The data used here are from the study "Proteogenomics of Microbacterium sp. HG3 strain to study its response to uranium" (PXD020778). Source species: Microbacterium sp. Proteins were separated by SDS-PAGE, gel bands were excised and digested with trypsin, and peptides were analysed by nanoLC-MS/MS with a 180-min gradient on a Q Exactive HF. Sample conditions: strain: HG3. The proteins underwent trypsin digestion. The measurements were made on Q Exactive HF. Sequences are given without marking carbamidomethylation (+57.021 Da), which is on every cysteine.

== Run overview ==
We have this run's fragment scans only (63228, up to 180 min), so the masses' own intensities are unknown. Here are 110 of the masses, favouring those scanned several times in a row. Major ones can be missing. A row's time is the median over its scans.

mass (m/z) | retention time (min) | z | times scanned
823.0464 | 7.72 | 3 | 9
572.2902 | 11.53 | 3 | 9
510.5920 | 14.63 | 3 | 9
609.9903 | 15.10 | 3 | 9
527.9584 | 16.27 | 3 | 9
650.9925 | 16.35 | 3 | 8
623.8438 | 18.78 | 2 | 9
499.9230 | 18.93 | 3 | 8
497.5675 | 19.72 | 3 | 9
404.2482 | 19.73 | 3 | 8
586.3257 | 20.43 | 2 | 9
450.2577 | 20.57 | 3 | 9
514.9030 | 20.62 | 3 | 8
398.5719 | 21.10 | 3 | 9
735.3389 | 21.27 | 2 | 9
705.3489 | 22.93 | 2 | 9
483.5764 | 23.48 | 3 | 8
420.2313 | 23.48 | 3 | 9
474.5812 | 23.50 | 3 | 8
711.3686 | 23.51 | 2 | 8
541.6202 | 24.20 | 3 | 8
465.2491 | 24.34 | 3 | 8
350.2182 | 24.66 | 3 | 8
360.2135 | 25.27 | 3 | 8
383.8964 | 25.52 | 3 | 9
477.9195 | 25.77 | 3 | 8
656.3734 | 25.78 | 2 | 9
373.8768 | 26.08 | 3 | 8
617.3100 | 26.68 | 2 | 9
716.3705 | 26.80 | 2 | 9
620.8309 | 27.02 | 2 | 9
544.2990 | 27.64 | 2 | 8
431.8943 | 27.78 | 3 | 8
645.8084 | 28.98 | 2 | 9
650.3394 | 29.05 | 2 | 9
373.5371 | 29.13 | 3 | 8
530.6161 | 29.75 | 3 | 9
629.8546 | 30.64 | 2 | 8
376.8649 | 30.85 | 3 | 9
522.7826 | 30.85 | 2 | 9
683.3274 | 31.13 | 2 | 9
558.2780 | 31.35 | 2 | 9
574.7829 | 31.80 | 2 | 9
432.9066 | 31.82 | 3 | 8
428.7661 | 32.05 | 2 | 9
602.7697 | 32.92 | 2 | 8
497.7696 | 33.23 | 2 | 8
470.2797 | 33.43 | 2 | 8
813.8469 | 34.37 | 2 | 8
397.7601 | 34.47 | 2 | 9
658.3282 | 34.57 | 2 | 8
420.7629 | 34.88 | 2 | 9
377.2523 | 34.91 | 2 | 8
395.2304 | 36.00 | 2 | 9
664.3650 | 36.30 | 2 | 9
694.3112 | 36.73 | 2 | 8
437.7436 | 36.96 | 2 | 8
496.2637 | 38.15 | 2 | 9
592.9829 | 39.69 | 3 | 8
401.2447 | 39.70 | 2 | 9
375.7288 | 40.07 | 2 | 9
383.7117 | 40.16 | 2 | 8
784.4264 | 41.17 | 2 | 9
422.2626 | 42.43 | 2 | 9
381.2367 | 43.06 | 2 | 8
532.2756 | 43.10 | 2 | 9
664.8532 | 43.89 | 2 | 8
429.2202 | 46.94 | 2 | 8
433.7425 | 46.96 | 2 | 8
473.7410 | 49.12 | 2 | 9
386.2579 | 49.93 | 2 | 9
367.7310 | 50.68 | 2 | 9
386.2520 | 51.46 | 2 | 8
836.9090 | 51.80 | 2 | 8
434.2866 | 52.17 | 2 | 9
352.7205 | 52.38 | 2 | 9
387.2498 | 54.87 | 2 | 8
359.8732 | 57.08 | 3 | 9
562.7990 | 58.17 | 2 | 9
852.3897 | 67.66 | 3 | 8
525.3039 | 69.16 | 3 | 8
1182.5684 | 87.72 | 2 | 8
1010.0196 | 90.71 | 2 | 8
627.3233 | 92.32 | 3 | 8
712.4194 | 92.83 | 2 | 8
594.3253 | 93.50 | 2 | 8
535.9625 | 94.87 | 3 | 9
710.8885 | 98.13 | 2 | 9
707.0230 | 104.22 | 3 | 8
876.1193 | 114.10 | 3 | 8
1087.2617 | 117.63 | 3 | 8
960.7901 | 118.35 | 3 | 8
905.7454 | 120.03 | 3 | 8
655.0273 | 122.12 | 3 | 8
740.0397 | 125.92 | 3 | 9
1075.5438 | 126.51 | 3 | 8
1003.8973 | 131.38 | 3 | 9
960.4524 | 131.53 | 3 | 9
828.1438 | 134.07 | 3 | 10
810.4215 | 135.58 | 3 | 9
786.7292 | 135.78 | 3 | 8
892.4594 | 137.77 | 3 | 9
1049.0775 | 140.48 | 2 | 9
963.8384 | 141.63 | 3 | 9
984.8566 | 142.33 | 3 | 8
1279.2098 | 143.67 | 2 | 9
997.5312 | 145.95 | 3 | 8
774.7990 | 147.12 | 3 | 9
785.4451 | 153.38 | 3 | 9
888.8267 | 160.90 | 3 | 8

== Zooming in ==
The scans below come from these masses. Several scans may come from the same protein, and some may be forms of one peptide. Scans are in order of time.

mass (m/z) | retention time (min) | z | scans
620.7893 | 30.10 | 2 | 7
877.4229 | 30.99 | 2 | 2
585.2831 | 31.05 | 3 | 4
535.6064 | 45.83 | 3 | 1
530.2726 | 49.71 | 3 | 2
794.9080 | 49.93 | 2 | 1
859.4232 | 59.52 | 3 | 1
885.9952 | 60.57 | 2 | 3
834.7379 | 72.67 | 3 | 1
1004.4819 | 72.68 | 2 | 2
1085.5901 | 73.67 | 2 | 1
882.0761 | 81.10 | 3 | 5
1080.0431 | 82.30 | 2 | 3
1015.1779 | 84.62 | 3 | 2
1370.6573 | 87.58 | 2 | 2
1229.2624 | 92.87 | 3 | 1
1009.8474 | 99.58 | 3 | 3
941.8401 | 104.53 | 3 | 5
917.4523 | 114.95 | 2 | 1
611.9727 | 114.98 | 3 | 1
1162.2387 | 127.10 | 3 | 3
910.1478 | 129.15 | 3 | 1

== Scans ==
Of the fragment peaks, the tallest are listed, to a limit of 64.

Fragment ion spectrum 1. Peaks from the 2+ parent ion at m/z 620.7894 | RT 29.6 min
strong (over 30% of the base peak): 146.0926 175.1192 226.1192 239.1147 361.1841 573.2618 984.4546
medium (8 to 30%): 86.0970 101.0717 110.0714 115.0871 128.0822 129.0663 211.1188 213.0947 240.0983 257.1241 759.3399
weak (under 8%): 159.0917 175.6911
Peptide call: QQPQWPDADR, confident, 99%
Labelled peaks: 101.0717 a1+, 159.0917 Imm-W, 175.1192 y1+, 226.1192 internal-QP, 239.1147 b2-H2O+, 240.0983 b2-NH3+, 257.1241 b2+, 361.1841 y3+, 573.2618 y5+, 759.3399 y6+, 984.4546 y8+

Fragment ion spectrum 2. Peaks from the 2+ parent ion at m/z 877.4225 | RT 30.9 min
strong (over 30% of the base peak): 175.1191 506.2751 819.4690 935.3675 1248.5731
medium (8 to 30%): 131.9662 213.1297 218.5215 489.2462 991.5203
Peptide call: SSDSETRGDVTLPAYR, fairly confident, 90%
Labelled peaks: 175.1191 y1+, 489.2462 y4-NH3+, 506.2751 y4+, 819.4690 y7+, 935.3675 b9+, 991.5203 y9+, 1248.5731 b12+

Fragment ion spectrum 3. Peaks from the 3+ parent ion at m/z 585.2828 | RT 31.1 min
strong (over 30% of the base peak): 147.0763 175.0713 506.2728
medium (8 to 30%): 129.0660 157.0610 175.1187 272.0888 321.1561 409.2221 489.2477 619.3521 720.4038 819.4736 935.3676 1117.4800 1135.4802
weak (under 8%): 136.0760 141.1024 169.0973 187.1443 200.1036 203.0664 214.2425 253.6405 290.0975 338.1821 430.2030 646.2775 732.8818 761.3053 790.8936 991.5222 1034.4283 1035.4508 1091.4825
The same neutral mass as scan 2, at another charge and at about the same time. Shared peaks include that scan's b9+, y1+, y4+, y7+ and y9+.
Peptide call: SSDSETRGDVTLPAYR, confident, 99%
Labelled peaks: 136.0760 Imm-Y, 141.1024 internal-PA-CO, 147.0763 a2+, 157.0610 b2-H2O+, 169.0973 internal-PA, 175.0713 b2+, 175.1187 y1+, 203.0664 internal-SD, 253.6405 y4++, 272.0888 b3-H2O+, 290.0975 b3+, 321.1561 y2-NH3+, 338.1821 y2+, 409.2221 y3+, 430.2030 internal-TRGD, 489.2477 y4-NH3+, 506.2728 y4+, 619.3521 y5+, 720.4038 y6+, 732.8818 y13++, 819.4736 y7+, 935.3676 b9+, 991.5222 y9+, 1034.4283 b10+, 1117.4800 b11-H2O+, 1135.4802 b11+

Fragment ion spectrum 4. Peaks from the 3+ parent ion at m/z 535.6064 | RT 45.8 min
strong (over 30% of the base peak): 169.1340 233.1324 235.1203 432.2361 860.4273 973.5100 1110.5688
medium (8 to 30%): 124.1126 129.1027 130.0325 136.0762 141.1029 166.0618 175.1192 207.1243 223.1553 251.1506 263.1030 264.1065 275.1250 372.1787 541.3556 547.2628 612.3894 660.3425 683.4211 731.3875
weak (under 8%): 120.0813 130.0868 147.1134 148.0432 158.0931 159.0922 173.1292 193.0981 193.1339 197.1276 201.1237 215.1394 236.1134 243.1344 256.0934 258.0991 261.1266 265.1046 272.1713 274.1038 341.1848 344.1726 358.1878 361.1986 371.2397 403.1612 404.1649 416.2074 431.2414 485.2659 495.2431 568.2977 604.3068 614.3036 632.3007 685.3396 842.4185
Peptide call: M(+15.99)LPHHIEALDAWR, confident, 99%
Labelled peaks: 158.0931 y1-NH3+, 159.0922 Imm-W, 175.1192 y1+, 197.1276 b2-CH4SO+, 207.1243 internal-PH-CO, 215.1394 internal-IE-CO, 223.1553 internal-HI-CO, 233.1324 a2+, 235.1203 internal-PH, 243.1344 internal-IE, 251.1506 internal-HI, 261.1266 b2+, 275.1250 internal-HH, 344.1726 y2-NH3+, 361.1986 y2+, 372.1787 internal-PHH, 431.2414 b4-CH4SO+, 432.2361 y3+, 485.2659 internal-LPHH, 495.2431 b4+, 547.2628 y4+, 568.2977 b5-CH4SO+, 604.3068 a5+, 614.3036 internal-PHHIE, 632.3007 b5+, 660.3425 y5+, 685.3396 internal-PHHIEA, 731.3875 y6+, 842.4185 y7-H2O+, 860.4273 y7+, 973.5100 y8+, 1110.5688 y9+

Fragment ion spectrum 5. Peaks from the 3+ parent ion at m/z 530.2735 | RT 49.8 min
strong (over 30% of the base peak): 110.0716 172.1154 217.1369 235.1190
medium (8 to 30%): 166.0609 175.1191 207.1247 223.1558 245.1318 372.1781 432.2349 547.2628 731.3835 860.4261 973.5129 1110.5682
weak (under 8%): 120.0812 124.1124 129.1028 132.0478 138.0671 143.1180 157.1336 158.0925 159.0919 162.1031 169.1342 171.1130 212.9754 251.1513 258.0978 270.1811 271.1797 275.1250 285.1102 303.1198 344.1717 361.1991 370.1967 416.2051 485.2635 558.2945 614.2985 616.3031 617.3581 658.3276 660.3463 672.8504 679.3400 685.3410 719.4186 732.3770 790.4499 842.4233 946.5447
Compared with scan 4, this peptide measures about 16.00 Da lighter. Shared peaks include that scan's y2+, y3+, y4+, y5+, y6+, y7+, y8+ and y9+. Moved by the same mass: scan 4's b2+ to 245.1318, b5+ to 616.3031.
Peptide call: MLPHHIEALDAWR, confident, 99%
Labelled peaks: 110.0716 Imm-H, 158.0925 y1-NH3+, 159.0919 Imm-W, 175.1191 y1+, 207.1247 internal-PH-CO, 217.1369 a2+, 223.1558 internal-HI-CO, 235.1190 internal-PH, 245.1318 b2+, 251.1513 internal-HI, 275.1250 internal-HH, 344.1717 y2-NH3+, 361.1991 y2+, 372.1781 internal-PHH, 432.2349 y3+, 485.2635 internal-LPHH, 547.2628 y4+, 616.3031 b5+, 660.3463 y5+, 672.8504 y11++, 685.3410 internal-PHHIEA, 731.3835 y6+, 842.4233 y7-H2O+, 860.4261 y7+, 973.5129 y8+, 1110.5682 y9+

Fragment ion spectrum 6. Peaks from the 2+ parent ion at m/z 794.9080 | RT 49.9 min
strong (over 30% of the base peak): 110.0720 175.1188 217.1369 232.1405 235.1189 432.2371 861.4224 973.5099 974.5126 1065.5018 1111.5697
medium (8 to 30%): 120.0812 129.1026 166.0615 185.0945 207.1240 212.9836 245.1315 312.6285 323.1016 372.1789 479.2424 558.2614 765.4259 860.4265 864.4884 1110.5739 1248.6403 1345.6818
Same neutral mass as scan 5, in a different charge state and at about the same time. The peaks in common include scan 5's b2+, y1+, y3+, y7+, y8+ and y9+.
Peptide call: MLPHHIEALDAWR, confident, 99%
Labelled peaks: 110.0720 Imm-H, 175.1188 y1+, 217.1369 a2+, 245.1315 b2+, 372.1789 internal-PHH, 432.2371 y3+, 479.2424 b4+, 860.4265 y7+, 973.5099 y8+, 1110.5739 y9+

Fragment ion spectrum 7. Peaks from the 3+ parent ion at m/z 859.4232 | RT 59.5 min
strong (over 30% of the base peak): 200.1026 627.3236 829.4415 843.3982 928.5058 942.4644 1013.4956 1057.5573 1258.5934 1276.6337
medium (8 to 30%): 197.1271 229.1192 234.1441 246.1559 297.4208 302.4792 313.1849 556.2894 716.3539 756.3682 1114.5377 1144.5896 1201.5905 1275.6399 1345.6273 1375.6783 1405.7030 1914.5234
Peptide call: IREDTTLVESSSGSTAVSEAYFAR, confident, 99%
Labelled peaks: 229.1192 internal-VE, 246.1559 y2+, 556.2894 y4+, 627.3236 y5+, 716.3539 b6+, 756.3682 y6+, 829.4415 b7+, 843.3982 y7+, 928.5058 b8+, 942.4644 y8+, 1013.4956 y9+, 1057.5573 b9+, 1114.5377 y10+, 1144.5896 b10+, 1201.5905 y11+, 1258.5934 y12+, 1345.6273 y13+, 1375.6783 b13+

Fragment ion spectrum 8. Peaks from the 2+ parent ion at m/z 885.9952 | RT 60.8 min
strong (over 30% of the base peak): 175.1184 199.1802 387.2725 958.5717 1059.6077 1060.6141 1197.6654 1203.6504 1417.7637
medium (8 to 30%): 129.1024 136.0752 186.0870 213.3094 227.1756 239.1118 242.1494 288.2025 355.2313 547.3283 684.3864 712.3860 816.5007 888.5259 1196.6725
Peptide call: LLQGYHTAASTLNLIR, confident, 99%
Labelled peaks: 136.0752 Imm-Y, 175.1184 y1+, 186.0870 internal-QG, 199.1802 a2+, 227.1756 b2+, 239.1118 internal-HT, 242.1494 internal-LQ, 288.2025 y2+, 355.2313 b3+, 684.3864 a6+, 712.3860 b6+, 816.5007 y7+, 958.5717 y9+, 1059.6077 y10+, 1196.6725 y11+

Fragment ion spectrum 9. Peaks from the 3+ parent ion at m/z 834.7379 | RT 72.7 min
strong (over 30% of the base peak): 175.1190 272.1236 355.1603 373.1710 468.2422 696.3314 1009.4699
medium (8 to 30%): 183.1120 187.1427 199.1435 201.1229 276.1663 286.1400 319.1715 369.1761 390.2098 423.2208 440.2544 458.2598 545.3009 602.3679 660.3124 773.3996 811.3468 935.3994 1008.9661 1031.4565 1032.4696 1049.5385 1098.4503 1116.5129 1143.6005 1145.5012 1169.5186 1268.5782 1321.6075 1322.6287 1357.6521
Peptide call: GDVTLPAYRGDIVNGYDFTEGSR, fairly confident, 90%
Labelled peaks: 175.1190 y1+, 183.1120 internal-VT-H2O, 201.1229 internal-VT, 272.1236 b3+, 286.1400 internal-GDI, 319.1715 y3+, 355.1603 b4-H2O+, 373.1710 b4+, 468.2422 b5-H2O+, 660.3124 internal-PAYRGD, 696.3314 y6+, 811.3468 y7+, 1008.9661 y18++, 1009.4699 y18++ M+1, 1031.4565 y9+, 1145.5012 y10+, 1357.6521 y12+

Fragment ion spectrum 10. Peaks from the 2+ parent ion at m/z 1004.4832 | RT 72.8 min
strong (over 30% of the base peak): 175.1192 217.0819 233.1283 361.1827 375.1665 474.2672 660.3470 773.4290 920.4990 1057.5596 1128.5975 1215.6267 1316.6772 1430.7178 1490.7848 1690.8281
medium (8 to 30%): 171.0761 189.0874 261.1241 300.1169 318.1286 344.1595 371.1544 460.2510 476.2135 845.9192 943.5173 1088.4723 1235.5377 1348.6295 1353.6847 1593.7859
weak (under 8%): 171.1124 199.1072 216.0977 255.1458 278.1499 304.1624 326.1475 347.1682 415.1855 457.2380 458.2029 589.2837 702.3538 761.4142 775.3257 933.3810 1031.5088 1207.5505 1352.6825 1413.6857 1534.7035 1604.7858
Peptide call: TDTPYNTSAHFLWIGER, confident, 99%
Labelled peaks: 171.1124 internal-IG, 175.1192 y1+, 189.0874 a2+, 199.1072 internal-TP, 216.0977 internal-NT, 217.0819 b2+, 233.1283 internal-PY-CO, 261.1241 internal-PY, 300.1169 b3-H2O+, 304.1624 y2+, 318.1286 b3+, 344.1595 y3-NH3+, 361.1827 y3+, 375.1665 internal-PYN, 415.1855 b4+, 457.2380 y4-NH3+, 474.2672 y4+, 476.2135 internal-TPYN, 660.3470 y5+, 773.4290 y6+, 775.3257 b7-H2O+, 845.9192 y14++, 920.4990 y7+, 1057.5596 y8+, 1088.4723 b10+, 1128.5975 y9+, 1215.6267 y10+, 1235.5377 b11+, 1316.6772 y11+, 1348.6295 b12+, 1413.6857 y12-NH3+, 1430.7178 y12+, 1534.7035 b13+, 1593.7859 y13+, 1690.8281 y14+

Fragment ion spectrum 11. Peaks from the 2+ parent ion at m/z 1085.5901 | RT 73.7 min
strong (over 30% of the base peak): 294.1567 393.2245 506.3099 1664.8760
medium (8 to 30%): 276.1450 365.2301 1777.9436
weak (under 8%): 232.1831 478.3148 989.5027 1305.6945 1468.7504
Peptide call: GVHVLPVYGGQGYGVQLSALR, fairly confident, 90%
Labelled peaks: 276.1450 b3-H2O+, 294.1567 b3+, 365.2301 a4+, 393.2245 b4+, 478.3148 a5+, 506.3099 b5+, 1305.6945 y13+, 1468.7504 y14+, 1664.8760 y16+, 1777.9436 y17+

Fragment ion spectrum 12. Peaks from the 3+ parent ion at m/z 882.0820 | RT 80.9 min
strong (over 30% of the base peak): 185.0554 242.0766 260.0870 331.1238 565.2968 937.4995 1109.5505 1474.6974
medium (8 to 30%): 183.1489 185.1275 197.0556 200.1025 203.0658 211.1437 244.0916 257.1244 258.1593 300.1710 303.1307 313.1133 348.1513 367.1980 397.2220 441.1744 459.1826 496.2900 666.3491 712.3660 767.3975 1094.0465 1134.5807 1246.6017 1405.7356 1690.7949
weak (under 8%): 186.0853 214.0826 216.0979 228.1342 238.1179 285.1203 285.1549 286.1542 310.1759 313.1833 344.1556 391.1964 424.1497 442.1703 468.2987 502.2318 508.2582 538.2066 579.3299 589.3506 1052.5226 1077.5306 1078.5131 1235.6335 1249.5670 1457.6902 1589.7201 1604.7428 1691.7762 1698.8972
Peptide call: DSGAQPLWVTDPMHGN(+0.98)GITTPTGYK, confident, 99%
Labelled peaks: 183.1489 internal-PL-CO, 185.0554 b2-H2O+, 200.1025 internal-AQ, 203.0658 b2+, 211.1437 internal-PL, 216.0979 internal-SGA, 242.0766 b3-H2O+, 257.1244 internal-GAQ, 258.1593 internal-WV-CO, 260.0870 b3+, 286.1542 internal-WV, 300.1710 internal-LW, 303.1307 a4+, 310.1759 y2+, 313.1133 b4-H2O+, 331.1238 b4+, 344.1556 internal-SGAQ, 367.1980 y3+, 397.2220 internal-PLW, 441.1744 b5-H2O+, 459.1826 b5+, 496.2900 internal-PLWV, 502.2318 internal-WVTD, 538.2066 internal-PMHGN(+0.98), 565.2968 y5+, 666.3491 y6+, 712.3660 internal-PLWVTD, 767.3975 y7+, 937.4995 y9+, 1052.5226 y10+, 1109.5505 y11+, 1246.6017 y12+, 1249.5670 b24++, 1474.6974 y14+, 1589.7201 y15+

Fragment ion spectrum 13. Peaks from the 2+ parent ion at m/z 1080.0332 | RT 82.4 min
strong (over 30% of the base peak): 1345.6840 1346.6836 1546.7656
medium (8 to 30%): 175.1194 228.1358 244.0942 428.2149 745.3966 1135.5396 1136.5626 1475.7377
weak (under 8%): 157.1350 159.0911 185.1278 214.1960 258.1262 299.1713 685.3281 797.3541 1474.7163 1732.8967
Peptide call: ALNEWAEPIGGFEGNAQSLR, fairly confident, 90%
Labelled peaks: 157.1350 a2+, 159.0911 Imm-W, 175.1194 y1+, 185.1278 b2+, 228.1358 internal-LN, 244.0942 internal-NE, 299.1713 b3+, 428.2149 b4+, 685.3281 b6+, 745.3966 y7+, 797.3541 b7-NH3+, 1135.5396 y11+, 1345.6840 y13+, 1346.6836 y13+ M+1, 1474.7163 y14+

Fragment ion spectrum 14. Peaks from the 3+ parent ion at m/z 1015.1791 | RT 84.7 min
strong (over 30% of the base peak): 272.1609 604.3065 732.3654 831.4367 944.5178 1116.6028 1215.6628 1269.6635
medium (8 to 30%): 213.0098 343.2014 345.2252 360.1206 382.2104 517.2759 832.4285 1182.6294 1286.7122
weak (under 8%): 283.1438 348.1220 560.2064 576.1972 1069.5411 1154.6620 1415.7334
Peptide call: TVAAGPGPDRFLSPDM(+15.99)EAVTALVQSGDVAR, confident, 99%
Labelled peaks: 272.1609 b3+, 343.2014 b4+, 345.2252 y3+, 348.1220 internal-M(+15.99)EA, 360.1206 internal-PDM(+15.99), 382.2104 b5-H2O+, 517.2759 y5+, 560.2064 internal-PDM(+15.99)EA, 604.3065 y6+, 732.3654 y7+, 831.4367 y8+, 944.5178 y9+, 1069.5411 b11+, 1116.6028 y11+, 1182.6294 b12+, 1215.6628 y12+, 1269.6635 b13+, 1286.7122 y13+

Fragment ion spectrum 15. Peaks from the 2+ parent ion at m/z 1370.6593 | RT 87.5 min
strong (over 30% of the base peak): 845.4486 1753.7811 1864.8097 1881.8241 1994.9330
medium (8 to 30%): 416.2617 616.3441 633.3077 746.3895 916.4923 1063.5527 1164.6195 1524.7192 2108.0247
Peptide call: AASGQAFLLQGGDCAETFAGATAEQIR, fairly confident, 90%
Labelled peaks: 416.2617 y3+, 616.3441 y5+, 633.3077 b7+, 746.3895 b8+, 845.4486 y8+, 916.4923 y9+, 1063.5527 y10+, 1164.6195 y11+, 1524.7192 y14+, 1753.7811 y17+, 1864.8097 y18-NH3+, 1881.8241 y18+, 1994.9330 y19+, 2108.0247 y20+

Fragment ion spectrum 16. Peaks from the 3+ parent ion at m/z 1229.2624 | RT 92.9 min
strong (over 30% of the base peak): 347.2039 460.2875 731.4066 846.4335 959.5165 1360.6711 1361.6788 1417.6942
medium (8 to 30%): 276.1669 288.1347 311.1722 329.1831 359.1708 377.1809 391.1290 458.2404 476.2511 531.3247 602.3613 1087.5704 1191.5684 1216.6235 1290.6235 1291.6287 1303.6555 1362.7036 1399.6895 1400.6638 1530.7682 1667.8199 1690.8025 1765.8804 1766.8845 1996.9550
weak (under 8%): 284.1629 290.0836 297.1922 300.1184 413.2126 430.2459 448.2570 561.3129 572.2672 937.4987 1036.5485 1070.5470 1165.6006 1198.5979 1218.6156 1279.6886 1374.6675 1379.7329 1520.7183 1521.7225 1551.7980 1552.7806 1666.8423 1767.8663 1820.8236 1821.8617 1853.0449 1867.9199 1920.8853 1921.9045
Peptide call: AVGTFPGGIHVELTGDDVTECLGGSEQIDEAALATR, confident, 99%
Labelled peaks: 276.1669 y2+, 311.1722 b4-H2O+, 329.1831 b4+, 347.2039 y3+, 359.1708 internal-FPGG, 391.1290 internal-TEC, 448.2570 a5+, 458.2404 b5-H2O+, 460.2875 y4+, 476.2511 b5+, 531.3247 y5+, 561.3129 internal-PGGIHV, 602.3613 y6+, 731.4066 y7+, 846.4335 y8+, 937.4987 b10+, 959.5165 y9+, 1036.5485 b11+, 1070.5470 y10-NH3+, 1087.5704 y10+, 1165.6006 b12+, 1198.5979 y11-H2O+, 1216.6235 y11+, 1303.6555 y12+, 1360.6711 y13+, 1361.6788 y13+ M+1, 1379.7329 b14+, 1399.6895 y14-H2O+, 1400.6638 y14-NH3+, 1417.6942 y14+, 1530.7682 y15+, 1551.7980 b16+, 1690.8025 y16+, 1765.8804 b18+, 1766.8845 b18+ M+1, 1920.8853 y18+, 1921.9045 y18+ M+1

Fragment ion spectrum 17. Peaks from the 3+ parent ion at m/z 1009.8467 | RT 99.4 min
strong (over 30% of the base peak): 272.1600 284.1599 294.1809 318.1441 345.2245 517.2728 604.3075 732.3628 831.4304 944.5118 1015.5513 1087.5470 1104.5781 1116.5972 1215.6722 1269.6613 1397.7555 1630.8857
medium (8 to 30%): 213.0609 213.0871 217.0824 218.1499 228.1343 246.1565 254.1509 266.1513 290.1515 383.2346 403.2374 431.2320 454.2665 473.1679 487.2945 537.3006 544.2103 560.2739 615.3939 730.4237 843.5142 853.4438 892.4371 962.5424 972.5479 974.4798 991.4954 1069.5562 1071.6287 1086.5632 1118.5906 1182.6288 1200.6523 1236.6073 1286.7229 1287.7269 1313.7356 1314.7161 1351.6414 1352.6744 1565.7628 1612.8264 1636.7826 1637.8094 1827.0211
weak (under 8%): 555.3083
Compared with scan 14, this peptide measures about 16.00 Da lighter. Recurring here: scan 14's y5+, y6+, y7+, y8+, y9+, y11+, y12+ and y13+.
Peptide call: TVAAGPGPDRFLSPDMEAVTALVQSGDVAR, confident, 99%
Labelled peaks: 213.0871 internal-PD, 228.1343 internal-VQ, 246.1565 y2+, 254.1509 b3-H2O+, 272.1600 b3+, 345.2245 y3+, 473.1679 internal-PDME, 517.2728 y5+, 544.2103 internal-PDMEA, 604.3075 y6+, 732.3628 y7+, 831.4304 y8+, 944.5118 y9+, 1015.5513 y10+, 1069.5562 b11+, 1116.5972 y11+, 1182.6288 b12+, 1215.6722 y12+, 1269.6613 b13+, 1286.7229 y13+, 1287.7269 y13+ M+1, 1397.7555 y14-H2O+

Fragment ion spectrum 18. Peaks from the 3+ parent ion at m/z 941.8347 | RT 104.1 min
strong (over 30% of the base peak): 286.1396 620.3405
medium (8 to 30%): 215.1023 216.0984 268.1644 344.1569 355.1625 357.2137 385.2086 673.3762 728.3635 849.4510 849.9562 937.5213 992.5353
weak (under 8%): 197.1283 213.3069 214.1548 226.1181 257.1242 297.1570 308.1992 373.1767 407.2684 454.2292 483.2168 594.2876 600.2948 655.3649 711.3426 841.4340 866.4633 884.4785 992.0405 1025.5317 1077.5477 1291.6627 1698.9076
Peptide call: VADVSQQIATLPPLVFAGEVDNLRDR, fairly confident, 90%
Labelled peaks: 215.1023 internal-DV, 216.0984 internal-SQ, 257.1242 internal-QQ, 286.1396 b3+, 308.1992 internal-LPP, 344.1569 internal-SQQ, 357.2137 a4+, 385.2086 b4+, 407.2684 internal-PPLV, 454.2292 b5-H2O+, 600.2948 b6+, 655.3649 y5-H2O+, 673.3762 y5+, 711.3426 b7-NH3+, 728.3635 b7+, 841.4340 b8+, 849.4510 y15++, 992.0405 y18++, 1291.6627 y11+

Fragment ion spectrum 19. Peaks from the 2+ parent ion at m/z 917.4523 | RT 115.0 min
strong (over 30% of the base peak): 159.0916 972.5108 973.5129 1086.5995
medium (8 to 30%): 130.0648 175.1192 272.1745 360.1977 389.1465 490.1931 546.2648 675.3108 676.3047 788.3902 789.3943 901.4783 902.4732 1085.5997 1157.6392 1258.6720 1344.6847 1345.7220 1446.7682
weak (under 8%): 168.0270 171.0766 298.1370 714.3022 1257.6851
Peptide call: SDWTSTAIALLEADANR, confident, 99%
Labelled peaks: 159.0916 Imm-W, 175.1192 y1+, 360.1977 y3+, 389.1465 b3+, 490.1931 b4+, 546.2648 y5+, 675.3108 y6+, 788.3902 y7+, 789.3943 y7+ M+1, 901.4783 y8+, 972.5108 y9+, 1085.5997 y10+, 1086.5995 y10+ M+1, 1257.6851 y12+

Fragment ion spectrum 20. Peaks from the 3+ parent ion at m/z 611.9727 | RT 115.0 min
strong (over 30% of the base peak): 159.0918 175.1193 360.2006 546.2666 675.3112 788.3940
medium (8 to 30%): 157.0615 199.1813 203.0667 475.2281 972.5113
The same neutral mass as scan 19, in a different charge state and at about the same time. Recurring here: scan 19's y1+, y3+, y5+, y6+, y7+ and y9+.
Peptide call: SDWTSTAIALLEADANR, confident, 99%
Labelled peaks: 159.0918 Imm-W, 175.1193 y1+, 203.0667 b2+, 360.2006 y3+, 475.2281 y4+, 546.2666 y5+, 675.3112 y6+, 788.3940 y7+, 972.5113 y9+

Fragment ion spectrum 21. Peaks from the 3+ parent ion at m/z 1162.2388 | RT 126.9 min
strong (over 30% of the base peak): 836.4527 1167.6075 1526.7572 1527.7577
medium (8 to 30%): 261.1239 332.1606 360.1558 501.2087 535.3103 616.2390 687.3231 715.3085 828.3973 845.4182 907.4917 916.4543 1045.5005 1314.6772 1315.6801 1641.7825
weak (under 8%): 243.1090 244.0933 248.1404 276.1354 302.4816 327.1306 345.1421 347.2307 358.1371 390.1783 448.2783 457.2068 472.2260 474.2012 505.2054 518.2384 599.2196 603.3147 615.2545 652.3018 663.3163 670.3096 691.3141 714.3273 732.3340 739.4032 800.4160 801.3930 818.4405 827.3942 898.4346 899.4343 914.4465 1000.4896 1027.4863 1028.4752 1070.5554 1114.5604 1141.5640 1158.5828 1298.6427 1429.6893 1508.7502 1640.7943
Peptide call: QFGGQDVLAELGTATENLNPDFPYAPGFSTLSK, confident, 99%
Labelled peaks: 243.1090 internal-GGQ, 244.0933 internal-QD, 248.1404 a2+, 261.1239 internal-PY, 276.1354 b2+, 327.1306 internal-NPD, 332.1606 internal-PYA, 345.1421 internal-TEN, 347.2307 y3+, 358.1371 internal-GGQD, 360.1558 internal-PDF, 390.1783 b4+, 448.2783 y4+, 457.2068 internal-PDFP, 474.2012 internal-NPDF, 501.2087 b5-NH3+, 518.2384 b5+, 535.3103 y5+, 603.3147 internal-PGFSTL, 615.2545 b6-H2O+, 616.2390 b6-NH3+, 691.3141 internal-PDFPYA, 714.3273 b7-H2O+, 715.3085 b7-NH3+, 732.3340 b7+, 739.4032 y7+, 818.4405 y8-H2O+, 828.3973 b8-NH3+, 836.4527 y8+, 845.4182 b8+, 899.4343 b9-NH3+, 907.4917 y9+, 916.4543 b9+, 1027.4863 b10-H2O+, 1028.4752 b10-NH3+, 1045.5005 b10+, 1070.5554 y10+, 1141.5640 b11-NH3+, 1158.5828 b11+, 1167.6075 y11+, 1298.6427 b13-H2O+, 1314.6772 y12+, 1315.6801 y12+ M+1, 1508.7502 y14-H2O+, 1526.7572 y14+, 1527.7577 y14+ M+1, 1640.7943 y15+

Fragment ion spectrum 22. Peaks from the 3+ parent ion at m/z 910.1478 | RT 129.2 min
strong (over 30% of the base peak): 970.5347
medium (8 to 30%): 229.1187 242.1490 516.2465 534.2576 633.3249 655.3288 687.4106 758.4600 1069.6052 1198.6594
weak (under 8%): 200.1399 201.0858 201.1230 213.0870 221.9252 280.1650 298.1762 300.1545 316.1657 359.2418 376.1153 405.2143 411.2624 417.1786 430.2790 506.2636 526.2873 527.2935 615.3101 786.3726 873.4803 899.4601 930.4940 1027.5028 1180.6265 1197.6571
Peptide call: VEASFVPTVIDEMIQVPDAGSIAAIR, confident, 99%
Labelled peaks: 201.0858 internal-EA, 201.1230 a2+, 213.0870 internal-PD, 229.1187 b2+, 242.1490 internal-IQ, 280.1650 internal-VPT-H2O, 298.1762 internal-VPT, 300.1545 b3+, 359.2418 y3+, 376.1153 internal-DEM, 405.2143 internal-ASFV, 411.2624 internal-PTVI, 430.2790 y4+, 506.2636 a5+, 516.2465 b5-H2O+, 526.2873 internal-PTVID, 534.2576 b5+, 615.3101 b6-H2O+, 633.3249 b6+, 655.3288 internal-PTVIDE, 687.4106 y7+, 758.4600 y8+, 873.4803 y9+, 930.4940 b9+, 970.5347 y10+, 1069.6052 y11+, 1180.6265 y12-NH3+, 1197.6571 y12+, 1198.6594 y12+ M+1

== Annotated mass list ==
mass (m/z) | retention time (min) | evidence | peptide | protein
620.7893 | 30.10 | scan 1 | QQPQWPDADR | 3-deoxy-7-phosphoheptulonate synthase class II (A0ACD4B9R7)
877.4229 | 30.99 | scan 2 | SSDSETRGDVTLPAYR | 3-deoxy-7-phosphoheptulonate synthase class II (A0ACD4B9R7)
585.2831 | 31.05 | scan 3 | SSDSETRGDVTLPAYR | 3-deoxy-7-phosphoheptulonate synthase class II (A0ACD4B9R7)
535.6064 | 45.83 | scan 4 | M(+15.99)LPHHIEALDAWR | 3-deoxy-7-phosphoheptulonate synthase class II (A0ACD4B9R7)
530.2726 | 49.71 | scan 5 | MLPHHIEALDAWR | 3-deoxy-7-phosphoheptulonate synthase class II (A0ACD4B9R7)
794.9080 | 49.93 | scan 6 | MLPHHIEALDAWR | 3-deoxy-7-phosphoheptulonate synthase class II (A0ACD4B9R7)
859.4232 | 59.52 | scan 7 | IREDTTLVESSSGSTAVSEAYFAR | PLP-dependent cysteine synthase family protein (A0ACD4B5K6)
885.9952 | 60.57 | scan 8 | LLQGYHTAASTLNLIR | 3-deoxy-7-phosphoheptulonate synthase class II (A0ACD4B9R7)
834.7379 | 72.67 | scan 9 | GDVTLPAYRGDIVNGYDFTEGSR | 3-deoxy-7-phosphoheptulonate synthase class II (A0ACD4B9R7)
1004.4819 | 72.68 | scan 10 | TDTPYNTSAHFLWIGER | 3-deoxy-7-phosphoheptulonate synthase class II (A0ACD4B9R7)
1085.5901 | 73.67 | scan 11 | GVHVLPVYGGQGYGVQLSALR | -
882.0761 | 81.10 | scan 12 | DSGAQPLWVTDPMHGN(+0.98)GITTPTGYK | 3-deoxy-7-phosphoheptulonate synthase class II (A0ACD4B9R7)
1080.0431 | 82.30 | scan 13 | ALNEWAEPIGGFEGNAQSLR | Deoxyguanosinetriphosphate triphosphohydrolase (A0AAD4A0A5)
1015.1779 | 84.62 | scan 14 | TVAAGPGPDRFLSPDM(+15.99)EAVTALVQSGDVAR | -
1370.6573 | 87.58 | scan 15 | AASGQAFLLQGGDCAETFAGATAEQIR | 3-deoxy-7-phosphoheptulonate synthase class II (A0ACD4B9R7)
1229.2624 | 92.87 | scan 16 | AVGTFPGGIHVELTGDDVTECLGGSEQIDEAALATR | 3-deoxy-7-phosphoheptulonate synthase class II (A0ACD4B9R7)
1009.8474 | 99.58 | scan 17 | TVAAGPGPDRFLSPDMEAVTALVQSGDVAR | -
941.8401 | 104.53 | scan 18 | VADVSQQIATLPPLVFAGEVDNLRDR | 3-deoxy-7-phosphoheptulonate synthase class II (A0ACD4B9R7)
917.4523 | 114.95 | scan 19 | SDWTSTAIALLEADANR | PLP-dependent cysteine synthase family protein (A0ACD4B5K6)
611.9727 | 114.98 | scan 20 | SDWTSTAIALLEADANR | PLP-dependent cysteine synthase family protein (A0ACD4B5K6)
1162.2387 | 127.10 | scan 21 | QFGGQDVLAELGTATENLNPDFPYAPGFSTLSK | -
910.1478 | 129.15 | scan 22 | VEASFVPTVIDEMIQVPDAGSIAAIR | a variant or close relative of PLP-dependent cysteine synthase family protein (A0ACD4B5K6)

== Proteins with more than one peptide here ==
- Scans 1, 2, 3, 4, 5, 6, 8, 9, 10, 12, 15, 16 and 18: 10 peptides of 3-deoxy-7-phosphoheptulonate synthase class II (NMQ05_07105, A0ACD4B9R7, Microbacterium maritypicum). These scans cover residues 1-13, 19-54, 58-84, 120-149, 156-171, 251-267, 339-363 and 383-418 of its 446 residues.
- Scans 7, 19, 20 and 22: 3 peptides of PLP-dependent cysteine synthase family protein (NMQ05_16115, A0ACD4B5K6, Microbacterium maritypicum) or of its close relatives.